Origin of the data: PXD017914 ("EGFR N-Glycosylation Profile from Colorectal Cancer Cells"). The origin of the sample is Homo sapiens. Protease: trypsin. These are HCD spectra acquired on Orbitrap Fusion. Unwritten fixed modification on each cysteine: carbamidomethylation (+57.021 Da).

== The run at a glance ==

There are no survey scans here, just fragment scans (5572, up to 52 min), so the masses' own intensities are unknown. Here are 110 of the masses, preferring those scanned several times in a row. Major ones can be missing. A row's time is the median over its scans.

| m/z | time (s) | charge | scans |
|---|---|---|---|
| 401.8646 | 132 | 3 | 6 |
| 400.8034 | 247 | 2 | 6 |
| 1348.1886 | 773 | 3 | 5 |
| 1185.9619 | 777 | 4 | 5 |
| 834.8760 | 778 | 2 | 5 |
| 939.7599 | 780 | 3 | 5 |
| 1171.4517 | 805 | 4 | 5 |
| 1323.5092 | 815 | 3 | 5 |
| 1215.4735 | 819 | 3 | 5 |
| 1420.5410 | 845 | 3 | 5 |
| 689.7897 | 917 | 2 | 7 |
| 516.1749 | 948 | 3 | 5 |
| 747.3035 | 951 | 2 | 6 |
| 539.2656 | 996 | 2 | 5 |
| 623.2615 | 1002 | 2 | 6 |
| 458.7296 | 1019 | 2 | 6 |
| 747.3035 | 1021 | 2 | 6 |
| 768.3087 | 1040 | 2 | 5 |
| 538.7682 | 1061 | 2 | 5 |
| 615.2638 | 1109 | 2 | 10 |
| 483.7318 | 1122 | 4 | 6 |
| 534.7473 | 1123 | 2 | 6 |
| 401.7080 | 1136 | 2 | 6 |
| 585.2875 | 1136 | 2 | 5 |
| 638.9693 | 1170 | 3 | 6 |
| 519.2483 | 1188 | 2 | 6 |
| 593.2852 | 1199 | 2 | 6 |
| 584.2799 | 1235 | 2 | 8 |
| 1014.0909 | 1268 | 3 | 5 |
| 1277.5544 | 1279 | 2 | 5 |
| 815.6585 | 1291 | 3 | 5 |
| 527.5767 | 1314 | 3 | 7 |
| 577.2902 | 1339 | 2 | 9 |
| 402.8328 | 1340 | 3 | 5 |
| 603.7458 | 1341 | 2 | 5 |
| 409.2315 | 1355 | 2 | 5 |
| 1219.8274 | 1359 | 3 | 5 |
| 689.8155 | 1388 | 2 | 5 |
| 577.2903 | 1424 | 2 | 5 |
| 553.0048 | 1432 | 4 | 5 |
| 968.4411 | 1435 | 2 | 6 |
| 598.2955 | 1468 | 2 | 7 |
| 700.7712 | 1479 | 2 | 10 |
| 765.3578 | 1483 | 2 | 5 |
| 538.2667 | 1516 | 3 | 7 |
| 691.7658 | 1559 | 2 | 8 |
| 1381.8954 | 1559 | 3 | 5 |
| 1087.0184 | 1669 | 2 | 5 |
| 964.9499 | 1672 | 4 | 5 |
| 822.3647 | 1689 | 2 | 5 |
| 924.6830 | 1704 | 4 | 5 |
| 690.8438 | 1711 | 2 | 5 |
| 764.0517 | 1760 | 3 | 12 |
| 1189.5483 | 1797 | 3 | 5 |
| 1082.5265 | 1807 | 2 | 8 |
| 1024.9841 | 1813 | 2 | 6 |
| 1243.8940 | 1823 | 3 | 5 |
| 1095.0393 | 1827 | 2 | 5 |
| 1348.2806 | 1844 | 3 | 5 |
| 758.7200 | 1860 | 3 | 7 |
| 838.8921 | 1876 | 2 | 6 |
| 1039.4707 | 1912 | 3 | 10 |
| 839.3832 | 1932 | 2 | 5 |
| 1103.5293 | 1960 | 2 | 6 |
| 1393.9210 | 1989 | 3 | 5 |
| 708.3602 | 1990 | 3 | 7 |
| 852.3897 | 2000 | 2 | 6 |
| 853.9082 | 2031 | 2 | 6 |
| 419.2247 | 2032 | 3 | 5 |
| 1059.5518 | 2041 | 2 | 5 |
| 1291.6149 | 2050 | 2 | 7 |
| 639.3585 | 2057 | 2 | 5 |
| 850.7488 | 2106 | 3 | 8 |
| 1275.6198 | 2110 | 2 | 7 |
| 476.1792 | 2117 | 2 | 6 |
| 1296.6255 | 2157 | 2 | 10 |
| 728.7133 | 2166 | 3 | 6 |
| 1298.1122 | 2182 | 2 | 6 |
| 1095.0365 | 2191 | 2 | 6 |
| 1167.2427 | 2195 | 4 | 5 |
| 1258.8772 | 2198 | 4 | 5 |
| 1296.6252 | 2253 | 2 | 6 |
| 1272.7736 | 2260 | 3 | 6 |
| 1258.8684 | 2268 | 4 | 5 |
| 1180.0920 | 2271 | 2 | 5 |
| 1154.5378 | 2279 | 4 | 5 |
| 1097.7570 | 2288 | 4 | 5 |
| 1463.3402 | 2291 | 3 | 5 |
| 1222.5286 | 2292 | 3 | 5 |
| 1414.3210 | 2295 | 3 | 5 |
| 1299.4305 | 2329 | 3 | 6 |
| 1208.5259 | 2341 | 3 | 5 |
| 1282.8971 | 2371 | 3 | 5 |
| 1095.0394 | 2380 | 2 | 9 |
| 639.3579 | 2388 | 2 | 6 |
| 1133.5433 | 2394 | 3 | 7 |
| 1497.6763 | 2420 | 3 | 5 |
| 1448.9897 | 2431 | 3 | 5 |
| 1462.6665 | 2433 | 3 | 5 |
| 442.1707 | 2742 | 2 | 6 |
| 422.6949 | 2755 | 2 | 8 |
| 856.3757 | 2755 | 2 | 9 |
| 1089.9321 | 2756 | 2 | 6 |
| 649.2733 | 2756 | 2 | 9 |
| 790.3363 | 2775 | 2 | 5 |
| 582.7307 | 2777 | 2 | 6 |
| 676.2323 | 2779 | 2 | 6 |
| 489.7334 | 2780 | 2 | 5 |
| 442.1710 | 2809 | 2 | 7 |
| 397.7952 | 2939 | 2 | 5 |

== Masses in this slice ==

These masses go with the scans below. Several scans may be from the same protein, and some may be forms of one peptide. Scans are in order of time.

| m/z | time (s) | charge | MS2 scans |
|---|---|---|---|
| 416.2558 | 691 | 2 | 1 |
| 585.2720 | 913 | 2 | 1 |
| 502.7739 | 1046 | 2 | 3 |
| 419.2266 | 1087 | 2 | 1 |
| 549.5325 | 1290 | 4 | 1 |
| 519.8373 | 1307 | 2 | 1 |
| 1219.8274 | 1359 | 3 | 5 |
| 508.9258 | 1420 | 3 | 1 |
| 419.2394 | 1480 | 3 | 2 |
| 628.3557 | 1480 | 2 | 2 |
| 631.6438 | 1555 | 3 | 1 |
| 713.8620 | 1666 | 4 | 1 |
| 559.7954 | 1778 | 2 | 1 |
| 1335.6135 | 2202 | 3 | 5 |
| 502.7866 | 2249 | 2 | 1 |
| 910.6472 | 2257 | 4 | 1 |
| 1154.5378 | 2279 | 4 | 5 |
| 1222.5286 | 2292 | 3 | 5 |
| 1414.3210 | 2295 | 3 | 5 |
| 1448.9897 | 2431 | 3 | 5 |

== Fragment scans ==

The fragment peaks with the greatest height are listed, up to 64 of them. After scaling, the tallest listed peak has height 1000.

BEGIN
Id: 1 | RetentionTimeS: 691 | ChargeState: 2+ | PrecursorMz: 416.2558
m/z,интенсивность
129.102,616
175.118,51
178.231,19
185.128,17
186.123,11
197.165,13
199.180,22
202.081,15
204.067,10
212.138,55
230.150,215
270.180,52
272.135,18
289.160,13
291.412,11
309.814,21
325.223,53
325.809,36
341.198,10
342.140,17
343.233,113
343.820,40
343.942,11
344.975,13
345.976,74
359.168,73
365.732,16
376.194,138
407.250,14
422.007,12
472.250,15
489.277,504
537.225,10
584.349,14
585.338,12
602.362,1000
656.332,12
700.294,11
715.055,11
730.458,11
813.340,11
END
Peak annotations:
y1 +R: 175.118
y2 +N: 289.160
y3 +S: 376.194
y4 +I: 489.277
y5 +I: 602.362
y6 +K: 730.458
y6++: 365.732
b2 +TK: 230.150
b3 +I: 343.233
y2-NH3: 272.135
y3-NH3: 359.168
y4-NH3: 472.250
y5-H2O: 584.349
y5-NH3: 585.338
b2-H2O: 212.138
b3-H2O: 325.223
precursor-H2O++: 407.250
int. SN: 202.081
Best hit: TKIISNR [99%]

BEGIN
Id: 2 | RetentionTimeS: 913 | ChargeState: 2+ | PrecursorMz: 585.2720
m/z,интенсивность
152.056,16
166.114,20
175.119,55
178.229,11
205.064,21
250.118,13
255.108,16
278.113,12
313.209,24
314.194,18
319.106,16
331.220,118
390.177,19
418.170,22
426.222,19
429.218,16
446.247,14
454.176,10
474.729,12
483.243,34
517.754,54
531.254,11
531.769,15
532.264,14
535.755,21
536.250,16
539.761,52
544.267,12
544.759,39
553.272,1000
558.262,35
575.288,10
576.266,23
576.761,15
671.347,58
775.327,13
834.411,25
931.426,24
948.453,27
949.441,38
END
Peak annotations:
y1 +R: 175.119
y2 +R: 331.220
y3 +D: 446.247
y4 +E: 575.288
y6++ +YL: 426.222
y7++ +N: 483.243
b2 +GM[Oxidation]: 205.064
b3 +N: 319.106
y2-H2O: 313.209
y2-NH3: 314.194
y3-NH3: 429.218
y4-NH3: 558.262
y5-NH3: 671.347
y6-NH3: 834.411
y7-NH3: 948.453
y7-NH3++: 474.729
b3-CH4SO: 255.108
b4-CH4SO: 418.170
b5-CH4SO: 531.254
b7-CH4SO: 775.327
b8-CH4SO: 931.426
precursor-CH4SO++: 553.272
precursor-H2O++: 576.266
precursor-NH3++: 576.761
Best hit: GM[Oxidation]NYLEDRR [99%]

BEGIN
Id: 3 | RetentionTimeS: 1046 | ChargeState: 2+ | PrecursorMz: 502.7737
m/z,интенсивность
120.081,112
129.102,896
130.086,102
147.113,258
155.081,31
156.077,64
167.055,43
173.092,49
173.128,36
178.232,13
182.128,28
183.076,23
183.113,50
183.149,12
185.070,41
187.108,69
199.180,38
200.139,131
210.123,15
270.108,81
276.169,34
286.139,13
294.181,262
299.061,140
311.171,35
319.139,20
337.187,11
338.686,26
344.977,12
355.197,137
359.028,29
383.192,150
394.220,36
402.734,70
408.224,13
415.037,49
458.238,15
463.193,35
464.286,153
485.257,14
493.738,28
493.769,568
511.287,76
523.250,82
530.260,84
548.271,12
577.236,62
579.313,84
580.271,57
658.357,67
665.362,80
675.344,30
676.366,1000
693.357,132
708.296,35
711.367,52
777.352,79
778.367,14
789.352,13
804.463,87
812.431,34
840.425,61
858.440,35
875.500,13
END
Peak annotations:
y1 +K: 147.113
y2 +F: 294.181
y4 +GI: 464.286
y5 +N[Deamidated]: 579.313
y6 +P: 676.366
y6++: 338.686
y7 +K: 804.463
y7++: 402.734
y8 +A: 875.500
b7: 711.367
b8 +F: 858.440
y1-H2O: 129.102
y1-NH3: 130.086
y2-H2O: 276.169
y7-NH3++: 394.220
b2-H2O: 183.076
b3-H2O: 311.171
b4-H2O: 408.224
b5-H2O: 523.250
b6-H2O: 580.271
b7-H2O: 693.357
b8-H2O: 840.425
a2: 173.092
precursor-H2O++: 493.769
int. AK: 200.139
int. PN[Deamidated]G: 270.108
int. N[Deamidated]GI: 286.139
int. PN[Deamidated]GI: 383.192
int. PN[Deamidated]GIF: 530.260
F immonium: 120.081
Best hit: EAKPN[Deamidated]GIFK [99%]

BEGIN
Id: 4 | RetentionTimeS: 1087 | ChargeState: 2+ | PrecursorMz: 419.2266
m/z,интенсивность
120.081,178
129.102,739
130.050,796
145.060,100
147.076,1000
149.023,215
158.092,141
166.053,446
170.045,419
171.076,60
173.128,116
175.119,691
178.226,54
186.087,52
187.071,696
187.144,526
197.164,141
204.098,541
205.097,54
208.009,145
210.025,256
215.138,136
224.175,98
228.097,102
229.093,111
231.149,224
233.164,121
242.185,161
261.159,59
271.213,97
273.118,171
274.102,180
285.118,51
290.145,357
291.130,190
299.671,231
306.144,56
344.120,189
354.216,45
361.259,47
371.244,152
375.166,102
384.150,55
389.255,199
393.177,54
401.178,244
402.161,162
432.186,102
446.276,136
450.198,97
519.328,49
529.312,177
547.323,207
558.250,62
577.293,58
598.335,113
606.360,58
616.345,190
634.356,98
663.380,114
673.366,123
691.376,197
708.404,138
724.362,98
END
Peak annotations:
y1 +Q: 147.076
y2 +G: 204.098
y3 +S: 291.130
b2 +KL: 242.185
b3 +F: 389.255
b4 +G: 446.276
b5 +T: 547.323
b6 +S: 634.356
b7 +G: 691.376
y1-NH3: 130.050
y2-H2O: 186.087
y2-NH3: 187.071
y3-H2O: 273.118
y3-NH3: 274.102
b2-H2O: 224.175
b3-H2O: 371.244
b5-H2O: 529.312
b6-H2O: 616.345
b7-H2O: 673.366
a3: 361.259
a5: 519.328
a6: 606.360
a7: 663.380
int. SG: 145.060
int. FG: 205.097
int. LF-CO: 233.164
int. LF: 261.159
int. FGT: 306.144
int. FGTS: 393.177
F immonium: 120.081
Best hit: KLFGTSGQ [99%]

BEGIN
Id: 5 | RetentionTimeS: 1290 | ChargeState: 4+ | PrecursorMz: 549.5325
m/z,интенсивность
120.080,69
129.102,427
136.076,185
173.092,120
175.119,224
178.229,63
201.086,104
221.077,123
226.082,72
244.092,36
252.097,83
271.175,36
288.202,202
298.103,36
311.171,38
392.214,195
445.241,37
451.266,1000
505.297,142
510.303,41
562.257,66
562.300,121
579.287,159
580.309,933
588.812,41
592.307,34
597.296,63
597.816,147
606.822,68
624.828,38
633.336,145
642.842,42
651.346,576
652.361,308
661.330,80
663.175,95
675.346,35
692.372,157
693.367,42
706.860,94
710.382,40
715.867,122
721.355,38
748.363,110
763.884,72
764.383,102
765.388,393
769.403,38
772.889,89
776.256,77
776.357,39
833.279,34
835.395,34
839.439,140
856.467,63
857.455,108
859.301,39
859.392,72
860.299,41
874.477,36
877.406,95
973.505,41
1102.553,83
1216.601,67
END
Peak annotations:
y1 +R: 175.119
y2 +L: 288.202
y3 +Y: 451.266
y4 +E: 580.309
y5 +A: 651.346
y6 +N: 765.388
b2 +EA: 201.086
b6: 597.296
b7 +I: 710.382
b8 +F: 857.455
b14++: 715.867
b15++ +N: 772.889
y2-NH3: 271.175
y4-H2O: 562.300
y5-H2O: 633.336
y6-NH3: 748.363
y7-NH3: 877.406
b3-H2O: 311.171
b6-H2O: 579.287
b7-H2O: 692.372
b8-H2O: 839.439
b12-H2O++: 606.822
b14-H2O++: 706.860
b15-H2O++: 763.884
a2: 173.092
int. EN-H2O: 226.082
int. EN: 244.092
F immonium: 120.080
Y immonium: 136.076
b15-H2O++ M+1: 764.383
Best hit: EAKPNGIFKGSTAENAEYLR [99%]

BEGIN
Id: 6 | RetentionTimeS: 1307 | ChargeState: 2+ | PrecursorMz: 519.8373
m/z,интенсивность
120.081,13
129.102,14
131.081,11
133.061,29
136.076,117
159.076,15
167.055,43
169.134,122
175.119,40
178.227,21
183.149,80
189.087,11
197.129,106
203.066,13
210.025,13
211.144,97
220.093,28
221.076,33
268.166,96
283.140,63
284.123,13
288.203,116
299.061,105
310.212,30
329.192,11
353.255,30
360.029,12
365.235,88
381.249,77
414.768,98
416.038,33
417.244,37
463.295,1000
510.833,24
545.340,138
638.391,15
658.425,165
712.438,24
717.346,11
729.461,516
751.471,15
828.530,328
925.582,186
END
Peak annotations:
y1 +R: 175.119
y2 +L: 288.203
y3 +E: 417.244
y4 +K: 545.340
y5 +I: 658.425
y6 +A: 729.461
y6++: 365.235
y7 +V: 828.530
y7++: 414.768
y8 +P: 925.582
y8++: 463.295
b2 +IP: 211.144
b3 +V: 310.212
b4 +A: 381.249
b7 +IKE: 751.471
y6-NH3: 712.438
a2: 183.149
a4: 353.255
precursor-H2O++: 510.833
int. PV-CO: 169.134
int. PV: 197.129
int. PVA: 268.166
int. PVAIKE: 638.391
Best hit: IPVAIKELR [99%]

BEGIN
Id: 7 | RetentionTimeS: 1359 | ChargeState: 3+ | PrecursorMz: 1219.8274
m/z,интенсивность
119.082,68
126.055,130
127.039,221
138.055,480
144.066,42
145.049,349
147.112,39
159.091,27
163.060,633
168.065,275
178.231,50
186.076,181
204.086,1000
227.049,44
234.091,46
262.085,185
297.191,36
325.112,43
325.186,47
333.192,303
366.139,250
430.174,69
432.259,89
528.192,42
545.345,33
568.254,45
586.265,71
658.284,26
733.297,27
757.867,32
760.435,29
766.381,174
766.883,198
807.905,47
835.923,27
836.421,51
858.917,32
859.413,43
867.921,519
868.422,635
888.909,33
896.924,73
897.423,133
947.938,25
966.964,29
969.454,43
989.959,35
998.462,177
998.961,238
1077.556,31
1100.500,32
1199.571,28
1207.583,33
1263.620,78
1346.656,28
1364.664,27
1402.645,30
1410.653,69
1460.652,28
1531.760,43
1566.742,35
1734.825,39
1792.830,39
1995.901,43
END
Peak annotations:
y1 +K: 147.112
y2 +W: 333.192
y3 +V: 432.259
y4 +L: 545.345
y6 +NT: 760.435
y10: 1207.583
y14: 1531.760
y14++: 766.381
b2 +TC: 262.085
b4 +PA: 430.174
b6 +GV: 586.265
b7 +M[Oxidation]: 733.297
b14: 1460.652
y14-NH3++: 757.867
b6-H2O: 568.254
a2: 234.091
ox HexNAc fragment: 138.055
ox HexNAc fragment: 144.066
ox HexNAc-2H2O: 168.065
ox HexNAc-H2O: 186.076
ox HexNAc: 204.086
ox HexHexNAc: 366.139
ox Hex2HexNAc: 528.192
Y0++: 896.924
Y1++: 998.462
Y0: 1792.830
Y1: 1995.901
int. PAGV: 325.186
W immonium: 159.091
y14++ M+1: 766.883
Y0++ M+1: 897.423
Y1++ M+1: 998.961
Best hit: TCPAGVM[Oxidation]GEN[Glycan:HexNAc2Hex9]NTLVWK [90%]

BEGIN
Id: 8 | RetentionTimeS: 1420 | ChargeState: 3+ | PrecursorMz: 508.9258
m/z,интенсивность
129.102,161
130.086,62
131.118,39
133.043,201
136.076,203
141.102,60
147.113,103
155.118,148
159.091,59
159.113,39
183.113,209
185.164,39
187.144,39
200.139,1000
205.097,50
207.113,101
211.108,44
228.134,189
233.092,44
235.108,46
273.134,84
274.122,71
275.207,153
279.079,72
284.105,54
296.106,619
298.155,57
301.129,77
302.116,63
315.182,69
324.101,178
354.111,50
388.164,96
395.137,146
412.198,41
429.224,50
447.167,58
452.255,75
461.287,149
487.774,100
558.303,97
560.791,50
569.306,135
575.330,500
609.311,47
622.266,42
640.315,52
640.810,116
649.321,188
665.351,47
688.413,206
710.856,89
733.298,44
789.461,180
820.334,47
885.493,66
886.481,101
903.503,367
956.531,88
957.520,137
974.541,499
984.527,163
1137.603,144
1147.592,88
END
Peak annotations:
y1 +K: 147.113
y2 +K: 275.207
y3 +W: 461.287
y4 +N: 575.330
y5 +I: 688.413
y6 +T: 789.461
y7 +N: 903.503
y7++: 452.255
y8 +A: 974.541
y8++: 487.774
y9 +Y: 1137.603
y9++: 569.306
y10++ +C: 649.321
b2 +NL: 228.134
b3 +C: 388.164
b5 +YA: 622.266
y1-H2O: 129.102
y1-NH3: 130.086
y4-NH3: 558.303
y7-H2O: 885.493
y7-NH3: 886.481
y8-H2O: 956.531
y8-NH3: 957.520
y9-NH3++: 560.791
y10-H2O++: 640.315
y10-NH3++: 640.810
b2-NH3: 211.108
b7-NH3: 820.334
a2: 200.139
int. YA-CO: 207.113
int. YA: 235.108
int. NW-CO: 273.134
int. LC: 274.122
int. CY-CO: 296.106
int. NW: 301.129
int. WK: 315.182
int. CY: 324.101
int. CYA: 395.137
int. NWK: 429.224
C(cam) immonium: 133.043
Y immonium: 136.076
W immonium: 159.091
Best hit: NLCYANTINWKK [99%]

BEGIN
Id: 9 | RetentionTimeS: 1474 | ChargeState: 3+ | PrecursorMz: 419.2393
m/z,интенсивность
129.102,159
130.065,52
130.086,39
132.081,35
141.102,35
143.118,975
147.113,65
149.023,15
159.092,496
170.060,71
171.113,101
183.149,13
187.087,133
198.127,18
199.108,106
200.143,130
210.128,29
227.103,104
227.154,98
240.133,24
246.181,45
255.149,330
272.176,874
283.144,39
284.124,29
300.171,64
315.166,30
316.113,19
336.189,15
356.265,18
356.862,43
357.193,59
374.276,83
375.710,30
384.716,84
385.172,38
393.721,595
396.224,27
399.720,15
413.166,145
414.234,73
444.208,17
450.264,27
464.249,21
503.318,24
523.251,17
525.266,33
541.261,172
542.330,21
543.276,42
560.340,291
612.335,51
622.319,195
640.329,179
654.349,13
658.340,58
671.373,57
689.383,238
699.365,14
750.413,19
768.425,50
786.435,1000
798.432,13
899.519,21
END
Peak annotations:
y1 +K: 147.113
y2 +V: 246.181
y3 +K: 374.276
y4 +E: 503.318
y5 +G: 560.340
y6 +E: 689.383
y7 +P: 786.435
y7++: 393.721
y8 +I: 899.519
y8++: 450.264
b2 +GL: 171.113
b3 +W: 357.193
y1-H2O: 129.102
y1-NH3: 130.086
y3-H2O: 356.265
y5-H2O: 542.330
y6-H2O: 671.373
y6-H2O++: 336.189
y7-H2O: 768.425
y7-H2O++: 384.716
a2: 143.118
int. PE-CO: 199.108
int. PE: 227.103
int. LW-CO: 272.176
int. PEG: 284.124
int. LW: 300.171
int. GEK: 315.166
int. EGE: 316.113
int. PEGE: 413.166
int. GEKV: 414.234
int. EGEK: 444.208
int. PEGEK: 541.261
int. PEGEKV: 640.329
W immonium: 159.092
Best hit: GLWIPEGEKVK [99%]

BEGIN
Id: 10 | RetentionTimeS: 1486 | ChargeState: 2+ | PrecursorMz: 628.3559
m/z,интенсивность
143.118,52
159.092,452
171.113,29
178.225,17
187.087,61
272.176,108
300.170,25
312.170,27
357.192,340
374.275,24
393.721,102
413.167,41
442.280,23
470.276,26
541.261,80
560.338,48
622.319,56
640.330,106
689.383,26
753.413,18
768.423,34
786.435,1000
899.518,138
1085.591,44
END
The same neutral mass as scan 9, in a different charge state and at about the same time. Shared peaks include scan 9's b2, b3, y3, y5, y6, y7, y7++ and y8.
Peak annotations:
y3 +KVK: 374.275
y5 +GE: 560.338
y6 +E: 689.383
y7 +P: 786.435
y7++: 393.721
y8 +I: 899.518
y9 +W: 1085.591
b2 +GL: 171.113
b3 +W: 357.192
b4 +I: 470.276
y7-H2O: 768.423
a2: 143.118
a4: 442.280
int. LW-CO: 272.176
int. LW: 300.170
int. PEGE: 413.167
int. PEGEK: 541.261
int. PEGEKV: 640.330
W immonium: 159.092
Best hit: GLWIPEGEKVK [99%]

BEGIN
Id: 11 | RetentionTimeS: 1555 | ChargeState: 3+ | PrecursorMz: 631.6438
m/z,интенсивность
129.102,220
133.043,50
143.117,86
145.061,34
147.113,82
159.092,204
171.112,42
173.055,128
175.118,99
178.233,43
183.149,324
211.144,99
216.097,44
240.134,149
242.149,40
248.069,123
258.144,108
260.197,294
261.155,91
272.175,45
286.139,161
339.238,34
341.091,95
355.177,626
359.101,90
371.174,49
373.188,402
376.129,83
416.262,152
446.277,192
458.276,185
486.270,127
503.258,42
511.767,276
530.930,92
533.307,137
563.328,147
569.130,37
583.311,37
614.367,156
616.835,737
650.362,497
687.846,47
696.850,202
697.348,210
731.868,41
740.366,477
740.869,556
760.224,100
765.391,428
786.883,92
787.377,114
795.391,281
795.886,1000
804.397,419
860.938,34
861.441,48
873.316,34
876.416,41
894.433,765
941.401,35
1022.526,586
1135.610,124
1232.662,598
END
Peak annotations:
y1 +R: 175.118
y3 +LQ: 416.262
y4 +F: 563.328
y5 +S: 650.362
y6 +D: 765.391
y7 +E: 894.433
y8 +K: 1022.526
y8++: 511.767
y9 +I: 1135.610
y10 +P: 1232.662
y10++: 616.835
y11++ +C: 696.850
y12++ +S: 740.366
y13++ +Q: 804.397
y14++ +L: 860.938
b2 +N[Deamidated]G: 173.055
b3 +L: 286.139
y7-H2O: 876.416
y8-NH3++: 503.258
y11-H2O++: 687.846
y13-H2O++: 795.391
a2: 145.061
a3: 258.144
int. GL-CO: 143.117
int. GL: 171.112
int. PI-CO: 183.149
int. PI: 211.144
int. QS: 216.097
int. LQ: 242.149
int. SC: 248.069
int. PIK: 339.238
int. CPI: 371.174
int. QSC: 376.129
int. PIKED: 583.311
C(cam) immonium: 133.043
y11++ M+1: 697.348
y12++ M+1: 740.869
y14++ M+1: 861.441
Best hit: N[Deamidated]GLQSCPIKEDSFLQR [95%]

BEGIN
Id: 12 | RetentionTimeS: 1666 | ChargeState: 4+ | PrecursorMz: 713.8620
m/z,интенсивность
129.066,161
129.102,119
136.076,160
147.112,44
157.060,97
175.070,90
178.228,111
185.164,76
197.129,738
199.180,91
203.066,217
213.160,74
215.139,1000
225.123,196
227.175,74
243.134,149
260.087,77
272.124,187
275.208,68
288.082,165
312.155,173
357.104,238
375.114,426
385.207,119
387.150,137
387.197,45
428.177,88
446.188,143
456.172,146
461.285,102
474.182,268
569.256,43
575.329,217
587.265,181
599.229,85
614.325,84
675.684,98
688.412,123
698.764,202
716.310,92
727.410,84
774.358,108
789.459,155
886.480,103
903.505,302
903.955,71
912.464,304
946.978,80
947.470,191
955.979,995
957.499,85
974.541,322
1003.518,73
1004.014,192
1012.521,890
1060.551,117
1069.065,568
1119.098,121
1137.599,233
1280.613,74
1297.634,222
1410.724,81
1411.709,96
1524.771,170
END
Compared with scan 8, the neutral mass is about 1327.66 Da heavier. The peaks in common include that scan's y2, y3, y4, y5, y6, y7, y8 and y9.
Peak annotations:
y1 +K: 147.112
y2 +K: 275.208
y3 +W: 461.285
y4 +N: 575.329
y5 +I: 688.412
y6 +T: 789.459
y7 +N: 903.505
y8 +A: 974.541
y9 +Y: 1137.599
y10 +C: 1297.634
y11 +L: 1410.724
y12 +N: 1524.771
y15++ +GNK: 912.464
y16++ +S: 955.979
y17++ +I: 1012.521
y18++ +I: 1069.065
b2 +EI: 243.134
b7: 716.310
y1-H2O: 129.102
y7-NH3: 886.480
y10-NH3: 1280.613
y15-NH3++: 903.955
y16-H2O++: 946.978
y16-NH3++: 947.470
y17-H2O++: 1003.518
y17-NH3++: 1004.014
y18-NH3++: 1060.551
b2-H2O: 225.123
b3-H2O: 312.155
b6-H2O: 599.229
a2: 215.139
int. SD-CO: 175.070
int. VI-CO: 185.164
int. II-CO: 199.180
int. SD: 203.066
int. VI: 213.160
int. II: 227.175
int. SDG: 260.087
int. GDV: 272.124
int. DGD: 288.082
int. SDGD: 375.114
int. GDVI: 385.207
int. DGDV: 387.150
int. SGNK: 387.197
Y immonium: 136.076
Best hit: EISDGDVIISGNKNLCYANTINWKK [99%]

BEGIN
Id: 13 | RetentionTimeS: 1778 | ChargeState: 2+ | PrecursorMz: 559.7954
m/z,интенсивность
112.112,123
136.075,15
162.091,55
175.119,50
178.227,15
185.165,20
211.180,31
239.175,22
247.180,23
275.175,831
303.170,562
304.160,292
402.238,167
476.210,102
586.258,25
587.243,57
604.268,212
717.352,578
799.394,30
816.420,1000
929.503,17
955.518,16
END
Peak annotations:
y1 +R: 175.119
y2 +E: 304.160
y4 +GD: 476.210
y5 +Q: 604.268
y6 +I: 717.352
y7 +V: 816.420
y8 +L: 929.503
b2 +[Delta:H(2)C(2)]-YL: 303.170
b3 +V: 402.238
y5-H2O: 586.258
y5-NH3: 587.243
y7-NH3: 799.394
a1: 162.091
a2: 275.175
Y immonium: 136.075
Best hit: [Delta:H(2)C(2)]-YLVIQGDER [80%]

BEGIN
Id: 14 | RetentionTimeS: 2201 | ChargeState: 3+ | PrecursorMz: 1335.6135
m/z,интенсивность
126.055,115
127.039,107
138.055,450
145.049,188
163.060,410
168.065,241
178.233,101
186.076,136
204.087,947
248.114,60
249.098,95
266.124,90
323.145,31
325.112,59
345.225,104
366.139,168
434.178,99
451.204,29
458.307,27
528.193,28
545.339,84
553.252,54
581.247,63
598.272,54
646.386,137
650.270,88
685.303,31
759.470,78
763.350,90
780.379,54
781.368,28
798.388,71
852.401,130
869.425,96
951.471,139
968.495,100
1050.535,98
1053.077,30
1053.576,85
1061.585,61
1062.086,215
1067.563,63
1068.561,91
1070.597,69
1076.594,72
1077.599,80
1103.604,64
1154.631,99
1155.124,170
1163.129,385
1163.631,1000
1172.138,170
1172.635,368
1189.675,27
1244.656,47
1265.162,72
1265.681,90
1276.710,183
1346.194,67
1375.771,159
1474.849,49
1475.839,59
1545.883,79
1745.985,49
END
Peak annotations:
y3 +GLR: 345.225
y4 +L: 458.307
y5 +S: 545.339
y6 +T: 646.386
y7 +I: 759.470
b2 +QH: 266.124
b3 +G: 323.145
b4 +Q: 451.204
b5 +F: 598.272
b6 +S: 685.303
b7 +L: 798.388
b8 +A: 869.425
b9 +V: 968.495
b10 +V: 1067.563
b2-H2O: 248.114
b2-NH3: 249.098
b4-NH3: 434.178
b5-NH3: 581.247
b7-H2O: 780.379
b7-NH3: 781.368
b8-NH3: 852.401
b9-NH3: 951.471
b10-NH3: 1050.535
ox HexNAc fragment: 138.055
ox HexNAc-2H2O: 168.065
ox HexNAc-H2O: 186.076
ox HexNAc: 204.087
ox HexHexNAc: 366.139
ox Hex2HexNAc: 528.193
Y0++: 1070.597
Y1++: 1172.138
Y1++ M+1: 1172.635
Best hit: QHGQFSLAVVSLN[Glycan:HexNAc2Hex9]ITSLGLR [90%]

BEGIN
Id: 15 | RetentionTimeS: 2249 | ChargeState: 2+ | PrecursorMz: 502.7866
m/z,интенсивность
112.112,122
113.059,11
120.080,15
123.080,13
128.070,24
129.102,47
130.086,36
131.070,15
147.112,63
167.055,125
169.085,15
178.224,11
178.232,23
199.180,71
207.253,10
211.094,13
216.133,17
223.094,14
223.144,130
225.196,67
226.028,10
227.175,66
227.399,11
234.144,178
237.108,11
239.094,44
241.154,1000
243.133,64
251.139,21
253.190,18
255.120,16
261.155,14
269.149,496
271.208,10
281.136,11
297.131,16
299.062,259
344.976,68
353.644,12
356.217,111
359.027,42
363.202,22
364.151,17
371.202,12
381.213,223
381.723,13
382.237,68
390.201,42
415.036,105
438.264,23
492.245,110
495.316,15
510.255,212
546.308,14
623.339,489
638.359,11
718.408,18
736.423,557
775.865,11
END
Peak annotations:
y1 +K: 147.112
y2 +S: 234.144
y3 +F: 381.213
y4 +E: 510.255
y5 +I: 623.339
y6 +I: 736.423
b2 +[Delta:H(2)C(2)]-EL: 269.149
b3 +I: 382.237
b4 +I: 495.316
y1-H2O: 129.102
y1-NH3: 130.086
y2-H2O: 216.133
y3-H2O: 363.202
y4-H2O: 492.245
y6-H2O: 718.408
b2-H2O: 251.139
a1: 128.070
a2: 241.154
int. LI-CO: 199.180
int. LI: 227.175
int. IE: 243.133
int. IIE: 356.217
int. EFS: 364.151
int. IEF: 390.201
F immonium: 120.080
Best hit: [Delta:H(2)C(2)]-ELIIEFSK [85%]

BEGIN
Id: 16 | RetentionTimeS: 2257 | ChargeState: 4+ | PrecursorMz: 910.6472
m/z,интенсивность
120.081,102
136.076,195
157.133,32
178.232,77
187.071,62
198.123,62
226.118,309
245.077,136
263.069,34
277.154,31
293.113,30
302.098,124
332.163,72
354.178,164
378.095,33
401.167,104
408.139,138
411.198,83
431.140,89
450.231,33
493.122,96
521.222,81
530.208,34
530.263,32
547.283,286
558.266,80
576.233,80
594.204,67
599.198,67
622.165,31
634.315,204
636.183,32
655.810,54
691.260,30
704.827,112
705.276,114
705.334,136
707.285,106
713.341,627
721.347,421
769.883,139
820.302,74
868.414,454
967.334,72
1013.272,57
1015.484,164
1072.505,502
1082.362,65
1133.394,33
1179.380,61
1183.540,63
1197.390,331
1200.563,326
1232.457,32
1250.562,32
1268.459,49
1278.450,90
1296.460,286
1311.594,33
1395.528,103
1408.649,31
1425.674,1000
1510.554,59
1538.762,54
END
Peak annotations:
y4: 450.231
y5 +P: 547.283
y6 +S: 634.315
y7 +S: 721.347
y8 +F: 868.414
y9 +F: 1015.484
y10 +G: 1072.505
y11 +Q: 1200.563
y13 +PQ: 1425.674
y13++: 713.341
y14 +I: 1538.762
y14++: 769.883
b3 +ALM[Oxidation]: 332.163
b5 +DE: 576.233
b6 +E: 705.276
b7 +D: 820.302
b8 +M[Oxidation]: 967.334
b9 +D: 1082.362
b10 +D: 1197.390
b11 +V: 1296.460
b12 +V: 1395.528
b13 +D: 1510.554
y11-NH3: 1183.540
y12-NH3: 1311.594
y12-H2O++: 655.810
y13-NH3: 1408.649
y13-NH3++: 704.827
b10-CH4SO: 1133.394
b10-H2O: 1179.380
b11-CH4SO: 1232.457
b11-H2O: 1278.450
a2: 157.133
a11: 1268.459
int. DA: 187.071
int. PQ-CO: 198.123
int. PQ: 226.118
int. DE: 245.077
int. M[Oxidation]D: 263.069
int. YL: 277.154
int. EY: 293.113
int. DAD: 302.098
int. PQQ: 354.178
int. DM[Oxidation]D: 378.095
int. VDAD: 401.167
int. DEY: 408.139
int. PQQG: 411.198
int. DADE: 431.140
int. DM[Oxidation]DD: 493.122
int. DEYL: 521.222
int. PQQGF: 558.266
int. PQQGFF: 705.334
F immonium: 120.081
Y immonium: 136.076
Best hit: ALM[Oxidation]DEEDM[Oxidation]DDVVDADEYLIPQQGFFSSPSTSR [99%]

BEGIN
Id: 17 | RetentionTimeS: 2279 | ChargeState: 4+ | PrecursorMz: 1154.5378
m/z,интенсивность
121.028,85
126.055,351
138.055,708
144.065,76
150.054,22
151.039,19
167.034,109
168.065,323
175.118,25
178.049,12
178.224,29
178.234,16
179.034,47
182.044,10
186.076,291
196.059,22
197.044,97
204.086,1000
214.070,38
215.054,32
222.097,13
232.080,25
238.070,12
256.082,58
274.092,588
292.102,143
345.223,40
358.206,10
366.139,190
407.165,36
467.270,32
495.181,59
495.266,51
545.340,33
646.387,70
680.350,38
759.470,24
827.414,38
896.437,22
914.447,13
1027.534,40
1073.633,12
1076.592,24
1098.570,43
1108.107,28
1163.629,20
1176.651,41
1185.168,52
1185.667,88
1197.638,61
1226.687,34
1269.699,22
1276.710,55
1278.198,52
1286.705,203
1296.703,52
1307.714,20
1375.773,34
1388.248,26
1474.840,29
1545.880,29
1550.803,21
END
Peak annotations:
y1 +R: 175.118
y3 +GL: 345.223
y5 +SL: 545.340
y6 +T: 646.387
y7 +I: 759.470
y10 +SLN: 1073.633
b3 +TKQ: 358.206
b4 +H: 495.266
b6 +GQ: 680.350
b7 +F: 827.414
b8 +S: 914.447
b9 +L: 1027.534
b10 +A: 1098.570
b11 +V: 1197.638
b12 +V: 1296.703
b8-H2O: 896.437
a4: 467.270
ox HexNAc fragment: 138.055
ox HexNAc fragment: 144.065
ox HexNAc-2H2O: 168.065
ox HexNAc-H2O: 186.076
ox HexNAc: 204.086
ox NeuAc-H2O: 274.092
ox NeuAc: 292.102
ox HexHexNAc: 366.139
Y0++: 1185.168
Y1++: 1286.705
Y2++: 1388.248
Y0++ M+1: 1185.667
Best hit: TKQHGQFSLAVVSLN[Glycan:HexNAc5Hex4NeuAc2]ITSLGLR [90%]

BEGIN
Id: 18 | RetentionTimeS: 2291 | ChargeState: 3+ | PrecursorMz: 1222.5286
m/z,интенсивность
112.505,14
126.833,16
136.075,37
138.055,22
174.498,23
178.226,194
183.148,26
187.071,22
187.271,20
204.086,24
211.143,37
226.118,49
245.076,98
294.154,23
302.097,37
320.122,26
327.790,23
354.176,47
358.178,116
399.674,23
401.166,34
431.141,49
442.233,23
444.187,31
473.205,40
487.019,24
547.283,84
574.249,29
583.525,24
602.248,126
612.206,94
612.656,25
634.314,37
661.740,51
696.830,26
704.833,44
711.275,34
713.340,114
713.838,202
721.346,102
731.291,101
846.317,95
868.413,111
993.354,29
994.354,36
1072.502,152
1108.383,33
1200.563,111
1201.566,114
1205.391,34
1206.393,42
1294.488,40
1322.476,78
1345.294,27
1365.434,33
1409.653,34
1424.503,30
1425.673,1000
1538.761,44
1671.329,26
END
Compared with scan 16, the neutral mass is about 26.00 Da heavier. Shared peaks include that scan's y6, y7, y8, y10, y11, y13, y13++ and y14. Shifted by that mass: scan 16's b5 to 602.248, b6 to 731.291, b7 to 846.317, b8 to 993.354, b9 to 1108.383.
Peak annotations:
y5: 547.283
y6 +S: 634.314
y7 +S: 721.346
y8 +F: 868.413
y10 +GF: 1072.502
y11 +Q: 1200.563
y13 +PQ: 1425.673
y13++: 713.340
y14 +I: 1538.761
b3 +[Acetyl]-ALM: 358.178
b4 +D: 473.205
b5 +E: 602.248
b6 +E: 731.291
b7 +D: 846.317
b8 +M[Oxidation]: 993.354
b9 +D: 1108.383
b11 +DV: 1322.476
y13-NH3++: 704.833
b10-H2O: 1205.391
a5: 574.249
int. IP-CO: 183.148
int. DA: 187.071
int. IP: 211.143
int. PQ: 226.118
int. DE: 245.076
int. DAD: 302.097
int. PQQ: 354.176
int. VDAD: 401.166
int. DADE: 431.141
Y immonium: 136.075
b8 M+1: 994.354
y11 M+1: 1201.566
b10-H2O M+1: 1206.393
Best hit: [Acetyl]-ALMDEEDM[Oxidation]DDVVDADEYLIPQQGFFSSPSTSR [85%]

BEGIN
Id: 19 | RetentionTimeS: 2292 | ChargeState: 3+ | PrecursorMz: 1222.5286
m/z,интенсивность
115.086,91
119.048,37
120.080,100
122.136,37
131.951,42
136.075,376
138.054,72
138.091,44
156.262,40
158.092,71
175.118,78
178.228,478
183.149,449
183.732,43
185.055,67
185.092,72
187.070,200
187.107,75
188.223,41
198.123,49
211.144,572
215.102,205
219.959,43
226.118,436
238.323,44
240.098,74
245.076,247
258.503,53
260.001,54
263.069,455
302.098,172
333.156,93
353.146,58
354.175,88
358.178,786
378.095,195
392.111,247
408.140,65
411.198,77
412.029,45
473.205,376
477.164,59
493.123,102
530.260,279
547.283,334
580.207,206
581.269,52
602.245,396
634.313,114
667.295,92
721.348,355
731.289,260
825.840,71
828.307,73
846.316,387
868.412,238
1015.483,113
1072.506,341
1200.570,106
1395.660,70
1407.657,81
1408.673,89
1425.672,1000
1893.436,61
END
Peak annotations:
y1 +R: 175.118
y5: 547.283
y6 +S: 634.313
y7 +S: 721.348
y8 +F: 868.412
y9 +F: 1015.483
y10 +G: 1072.506
y11 +Q: 1200.570
y13 +PQ: 1425.672
b3 +[Acetyl]-ALM: 358.178
b4 +D: 473.205
b5 +E: 602.245
b6 +E: 731.289
b7 +D: 846.316
y1-NH3: 158.092
y5-NH3: 530.260
y13-H2O: 1407.657
b7-H2O: 828.307
int. IP-CO: 183.149
int. SP: 185.092
int. DA: 187.070
int. DV-CO: 187.107
int. PQ-CO: 198.123
int. IP: 211.144
int. DV: 215.102
int. PQ: 226.118
int. DE: 245.076
int. DM[Oxidation]: 263.069
int. DAD: 302.098
int. QGF: 333.156
int. PQQ: 354.175
int. DM[Oxidation]D: 378.095
int. EDM[Oxidation]: 392.111
int. DEY: 408.140
int. PQQG: 411.198
int. M[Oxidation]DDV: 477.164
int. DM[Oxidation]DD: 493.123
F immonium: 120.080
Y immonium: 136.075
Best hit: [Acetyl]-ALMDEEDM[Oxidation]DDVVDADEYLIPQQGFFSSPSTSR [40%]

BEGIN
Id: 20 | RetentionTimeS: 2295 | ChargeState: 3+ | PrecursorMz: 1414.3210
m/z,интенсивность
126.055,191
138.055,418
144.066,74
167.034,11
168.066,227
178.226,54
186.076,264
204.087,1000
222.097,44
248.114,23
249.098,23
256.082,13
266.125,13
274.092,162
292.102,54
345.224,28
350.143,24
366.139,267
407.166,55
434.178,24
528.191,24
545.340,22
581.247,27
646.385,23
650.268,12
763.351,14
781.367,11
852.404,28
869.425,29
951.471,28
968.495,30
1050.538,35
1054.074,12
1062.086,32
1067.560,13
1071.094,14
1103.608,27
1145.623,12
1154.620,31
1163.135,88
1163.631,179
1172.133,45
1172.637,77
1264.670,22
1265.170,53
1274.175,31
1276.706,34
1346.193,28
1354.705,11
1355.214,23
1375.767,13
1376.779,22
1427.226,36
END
Peak annotations:
y3 +GLR: 345.224
y5 +SL: 545.340
y6 +T: 646.385
b2 +QH: 266.125
b8: 869.425
b9 +V: 968.495
b10 +V: 1067.560
b2-H2O: 248.114
b2-NH3: 249.098
b4-NH3: 434.178
b5-NH3: 581.247
b7-NH3: 781.367
b8-NH3: 852.404
b9-NH3: 951.471
b10-NH3: 1050.538
ox HexNAc fragment: 138.055
ox HexNAc fragment: 144.066
ox HexNAc-2H2O: 168.066
ox HexNAc-H2O: 186.076
ox HexNAc: 204.087
ox NeuAc-H2O: 274.092
ox NeuAc: 292.102
ox HexHexNAc: 366.139
ox Hex2HexNAc: 528.191
Y1++: 1172.133
Y3++: 1354.705
Y1++ M+1: 1172.637
Y3++ M+1: 1355.214
Best hit: QHGQFSLAVVSLNITSLGLR, glycosylated (about 2101 Da of glycan, composition uncertain) [90%]

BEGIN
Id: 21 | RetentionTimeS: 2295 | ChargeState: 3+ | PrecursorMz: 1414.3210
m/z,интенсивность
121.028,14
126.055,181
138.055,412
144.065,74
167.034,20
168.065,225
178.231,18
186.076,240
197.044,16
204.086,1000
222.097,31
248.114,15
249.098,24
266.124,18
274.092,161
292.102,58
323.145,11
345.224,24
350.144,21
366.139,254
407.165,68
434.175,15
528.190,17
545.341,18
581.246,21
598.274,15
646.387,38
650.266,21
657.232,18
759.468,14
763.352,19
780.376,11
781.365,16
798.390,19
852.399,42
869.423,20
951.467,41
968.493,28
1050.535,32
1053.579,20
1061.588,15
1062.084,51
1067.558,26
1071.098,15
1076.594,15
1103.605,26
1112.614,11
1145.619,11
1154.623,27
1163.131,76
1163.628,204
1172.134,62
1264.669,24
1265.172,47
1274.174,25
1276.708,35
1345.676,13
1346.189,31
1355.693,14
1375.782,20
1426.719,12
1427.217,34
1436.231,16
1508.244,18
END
Peak annotations: -
Best hit: no confident match

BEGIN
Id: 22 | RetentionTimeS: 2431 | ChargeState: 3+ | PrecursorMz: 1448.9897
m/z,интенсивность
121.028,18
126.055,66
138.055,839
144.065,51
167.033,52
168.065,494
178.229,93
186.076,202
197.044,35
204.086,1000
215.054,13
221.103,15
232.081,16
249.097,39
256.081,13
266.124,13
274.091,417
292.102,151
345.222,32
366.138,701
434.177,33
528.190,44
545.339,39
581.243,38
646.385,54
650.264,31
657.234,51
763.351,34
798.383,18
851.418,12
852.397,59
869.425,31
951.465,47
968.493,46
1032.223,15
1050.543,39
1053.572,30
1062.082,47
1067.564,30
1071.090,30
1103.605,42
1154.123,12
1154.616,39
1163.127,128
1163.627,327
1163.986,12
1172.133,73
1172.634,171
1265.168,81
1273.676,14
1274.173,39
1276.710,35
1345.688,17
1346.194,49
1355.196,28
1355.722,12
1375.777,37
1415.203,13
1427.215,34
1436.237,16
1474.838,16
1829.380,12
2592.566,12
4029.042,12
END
Peak annotations:
y3 +GLR: 345.222
y5 +SL: 545.339
y6 +T: 646.385
b2 +QH: 266.124
b7: 798.383
b8 +A: 869.425
b9 +V: 968.493
b10 +V: 1067.564
b2-NH3: 249.097
b4-NH3: 434.177
b5-NH3: 581.243
b8-H2O: 851.418
b8-NH3: 852.397
b9-NH3: 951.465
b10-NH3: 1050.543
ox HexNAc fragment: 138.055
ox HexNAc fragment: 144.065
ox HexNAc-2H2O: 168.065
ox HexNAc-H2O: 186.076
ox HexNAc: 204.086
ox NeuAc-H2O: 274.091
ox NeuAc: 292.102
ox HexHexNAc: 366.138
ox Hex2HexNAc: 528.190
ox HexHexNAcNeuAc: 657.234
Y1++: 1172.133
Y2++: 1273.676
Y1++ M+1: 1172.634
Y2++ M+1: 1274.173
Best hit: QHGQFSLAVVSLN[Glycan:HexNAc4Hex5NeuAc2]ITSLGLR [90%]

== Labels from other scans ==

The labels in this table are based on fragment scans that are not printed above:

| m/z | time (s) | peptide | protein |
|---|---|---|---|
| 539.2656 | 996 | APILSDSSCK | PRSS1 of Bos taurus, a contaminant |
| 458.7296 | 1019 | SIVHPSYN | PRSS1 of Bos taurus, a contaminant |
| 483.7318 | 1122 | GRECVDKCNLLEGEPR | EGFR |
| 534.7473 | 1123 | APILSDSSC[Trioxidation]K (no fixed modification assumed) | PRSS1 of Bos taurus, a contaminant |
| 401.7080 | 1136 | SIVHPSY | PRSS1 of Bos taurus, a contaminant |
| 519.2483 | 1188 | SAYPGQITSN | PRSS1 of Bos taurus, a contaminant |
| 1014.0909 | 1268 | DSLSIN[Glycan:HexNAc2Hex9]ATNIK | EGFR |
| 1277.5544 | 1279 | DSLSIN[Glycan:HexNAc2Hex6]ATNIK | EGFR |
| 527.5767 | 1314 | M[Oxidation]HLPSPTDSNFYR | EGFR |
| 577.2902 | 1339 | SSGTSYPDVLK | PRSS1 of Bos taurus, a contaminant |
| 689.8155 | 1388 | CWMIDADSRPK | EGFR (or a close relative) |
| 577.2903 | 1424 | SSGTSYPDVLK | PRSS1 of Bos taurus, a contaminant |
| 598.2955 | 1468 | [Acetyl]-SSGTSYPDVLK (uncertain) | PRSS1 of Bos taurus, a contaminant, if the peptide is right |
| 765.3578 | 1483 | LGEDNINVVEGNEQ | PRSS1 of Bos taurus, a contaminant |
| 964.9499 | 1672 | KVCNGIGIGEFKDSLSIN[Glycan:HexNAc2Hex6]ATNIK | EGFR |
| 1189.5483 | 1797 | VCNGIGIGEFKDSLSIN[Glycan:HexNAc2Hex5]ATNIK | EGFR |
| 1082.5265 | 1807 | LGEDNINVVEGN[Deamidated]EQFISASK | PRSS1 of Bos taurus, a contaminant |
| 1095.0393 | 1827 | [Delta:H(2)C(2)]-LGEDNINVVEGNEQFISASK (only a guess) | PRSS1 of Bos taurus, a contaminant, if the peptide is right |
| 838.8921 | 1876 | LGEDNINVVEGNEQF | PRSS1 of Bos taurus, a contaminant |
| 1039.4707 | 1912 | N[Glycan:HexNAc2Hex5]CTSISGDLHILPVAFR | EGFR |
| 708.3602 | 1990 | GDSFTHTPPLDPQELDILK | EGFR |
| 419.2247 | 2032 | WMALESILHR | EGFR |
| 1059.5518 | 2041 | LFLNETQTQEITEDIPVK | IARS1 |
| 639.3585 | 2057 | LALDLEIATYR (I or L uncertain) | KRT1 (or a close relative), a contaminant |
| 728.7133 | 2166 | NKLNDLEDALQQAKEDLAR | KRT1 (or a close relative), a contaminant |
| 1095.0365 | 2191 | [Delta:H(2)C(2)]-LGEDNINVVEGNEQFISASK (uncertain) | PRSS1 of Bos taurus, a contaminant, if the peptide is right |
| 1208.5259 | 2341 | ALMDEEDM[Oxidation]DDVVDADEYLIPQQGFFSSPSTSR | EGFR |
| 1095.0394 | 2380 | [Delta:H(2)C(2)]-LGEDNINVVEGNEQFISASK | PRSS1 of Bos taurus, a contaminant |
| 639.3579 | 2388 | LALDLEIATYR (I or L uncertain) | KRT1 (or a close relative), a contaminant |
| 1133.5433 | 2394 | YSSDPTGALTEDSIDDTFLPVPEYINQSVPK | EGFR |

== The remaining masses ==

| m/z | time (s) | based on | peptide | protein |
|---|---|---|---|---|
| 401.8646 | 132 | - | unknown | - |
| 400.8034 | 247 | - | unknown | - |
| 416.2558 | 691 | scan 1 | TKIISNR | EGFR |
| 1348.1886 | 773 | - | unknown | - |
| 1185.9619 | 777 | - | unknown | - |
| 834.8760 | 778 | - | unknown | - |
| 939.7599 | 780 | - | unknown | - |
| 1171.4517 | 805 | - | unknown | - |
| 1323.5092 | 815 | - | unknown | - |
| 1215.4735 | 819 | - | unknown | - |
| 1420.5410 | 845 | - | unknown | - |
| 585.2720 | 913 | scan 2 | GM[Oxidation]NYLEDRR | EGFR |
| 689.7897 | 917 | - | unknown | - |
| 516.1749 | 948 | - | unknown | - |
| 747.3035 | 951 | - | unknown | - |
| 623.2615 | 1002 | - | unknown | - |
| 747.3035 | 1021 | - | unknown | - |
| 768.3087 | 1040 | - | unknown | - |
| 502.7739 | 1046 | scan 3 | EAKPN[Deamidated]GIFK | EGFR |
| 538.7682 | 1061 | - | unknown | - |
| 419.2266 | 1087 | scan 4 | KLFGTSGQ | EGFR |
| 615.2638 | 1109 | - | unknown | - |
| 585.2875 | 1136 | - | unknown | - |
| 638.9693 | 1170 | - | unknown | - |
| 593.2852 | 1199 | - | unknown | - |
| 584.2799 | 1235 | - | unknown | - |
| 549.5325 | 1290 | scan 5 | EAKPNGIFKGSTAENAEYLR | EGFR |
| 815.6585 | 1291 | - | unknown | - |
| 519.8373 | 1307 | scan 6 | IPVAIKELR | EGFR |
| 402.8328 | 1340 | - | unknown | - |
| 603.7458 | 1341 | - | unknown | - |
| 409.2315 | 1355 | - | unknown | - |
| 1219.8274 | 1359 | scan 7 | TCPAGVM[Oxidation]GEN[Glycan:HexNAc2Hex9]NTLVWK | EGFR |
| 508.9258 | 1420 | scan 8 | NLCYANTINWKK | EGFR |
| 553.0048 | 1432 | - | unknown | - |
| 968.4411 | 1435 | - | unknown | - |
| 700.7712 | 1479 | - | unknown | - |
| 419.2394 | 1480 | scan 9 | GLWIPEGEKVK | EGFR |
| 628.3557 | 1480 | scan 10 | GLWIPEGEKVK | EGFR |
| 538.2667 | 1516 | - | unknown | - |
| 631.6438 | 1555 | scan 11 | N[Deamidated]GLQSCPIKEDSFLQR | EGFR |
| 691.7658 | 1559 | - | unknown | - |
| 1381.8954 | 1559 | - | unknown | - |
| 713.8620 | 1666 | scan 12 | EISDGDVIISGNKNLCYANTINWKK | EGFR |
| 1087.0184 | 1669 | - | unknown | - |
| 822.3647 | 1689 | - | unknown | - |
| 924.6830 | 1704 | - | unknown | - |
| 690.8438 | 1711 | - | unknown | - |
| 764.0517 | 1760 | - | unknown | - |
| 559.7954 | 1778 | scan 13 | [Delta:H(2)C(2)]-YLVIQGDER (uncertain) | EGFR, if the peptide is right |
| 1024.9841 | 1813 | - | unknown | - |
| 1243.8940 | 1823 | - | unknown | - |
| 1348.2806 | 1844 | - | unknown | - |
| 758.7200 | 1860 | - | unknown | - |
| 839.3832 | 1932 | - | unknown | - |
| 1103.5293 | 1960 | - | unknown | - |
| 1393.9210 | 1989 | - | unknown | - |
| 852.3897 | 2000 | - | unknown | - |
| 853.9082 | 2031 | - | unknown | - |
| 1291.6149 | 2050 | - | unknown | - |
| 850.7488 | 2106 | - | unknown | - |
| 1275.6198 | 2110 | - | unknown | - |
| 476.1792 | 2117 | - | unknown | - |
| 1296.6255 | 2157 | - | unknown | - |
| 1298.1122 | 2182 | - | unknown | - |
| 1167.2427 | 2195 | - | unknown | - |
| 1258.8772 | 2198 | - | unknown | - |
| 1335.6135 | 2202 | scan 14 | QHGQFSLAVVSLN[Glycan:HexNAc2Hex9]ITSLGLR | EGFR |
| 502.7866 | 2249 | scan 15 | [Delta:H(2)C(2)]-ELIIEFSK | EGFR |
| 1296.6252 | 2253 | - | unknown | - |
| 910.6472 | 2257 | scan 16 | ALM[Oxidation]DEEDM[Oxidation]DDVVDADEYLIPQQGFFSSPSTSR | EGFR |
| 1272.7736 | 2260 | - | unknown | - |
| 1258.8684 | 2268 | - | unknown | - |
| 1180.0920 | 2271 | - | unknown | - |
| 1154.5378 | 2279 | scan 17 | TKQHGQFSLAVVSLN[Glycan:HexNAc5Hex4NeuAc2]ITSLGLR | EGFR |
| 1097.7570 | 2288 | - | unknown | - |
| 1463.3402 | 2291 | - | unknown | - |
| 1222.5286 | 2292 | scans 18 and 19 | [Acetyl]-ALMDEEDM[Oxidation]DDVVDADEYLIPQQGFFSSPSTSR | EGFR |
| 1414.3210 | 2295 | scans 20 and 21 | QHGQFSLAVVSLNITSLGLR with an N-glycan of about 2101 Da, composition not settled | EGFR |
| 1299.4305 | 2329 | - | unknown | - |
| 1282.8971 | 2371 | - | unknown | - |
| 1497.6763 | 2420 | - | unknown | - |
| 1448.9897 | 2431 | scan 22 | QHGQFSLAVVSLN[Glycan:HexNAc4Hex5NeuAc2]ITSLGLR | EGFR |
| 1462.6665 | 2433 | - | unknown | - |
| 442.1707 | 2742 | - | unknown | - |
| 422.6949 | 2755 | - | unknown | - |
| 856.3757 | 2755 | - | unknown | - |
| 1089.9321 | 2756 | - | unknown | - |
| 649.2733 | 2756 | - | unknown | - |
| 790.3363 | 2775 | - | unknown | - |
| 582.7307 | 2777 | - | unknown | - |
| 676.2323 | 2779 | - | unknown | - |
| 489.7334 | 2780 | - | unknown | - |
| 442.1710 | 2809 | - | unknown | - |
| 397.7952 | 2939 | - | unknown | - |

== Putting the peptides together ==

- Scans 1, 2, 3, 4, 5, 6, 7, 8, 9, 10, 11, 12, 14, 15, 16, 17, 18, 20 and 22: 15 peptides of Epidermal growth factor receptor (EGFR, P00533). These scans cover residues 430-451, 455-486, 488-494, 594-609, 729-748, 824-832, 963-970, 1000-1031, 1053-1068 and 1180-1199 of its 1210 residues. Scans 13 and 19 may belong here too.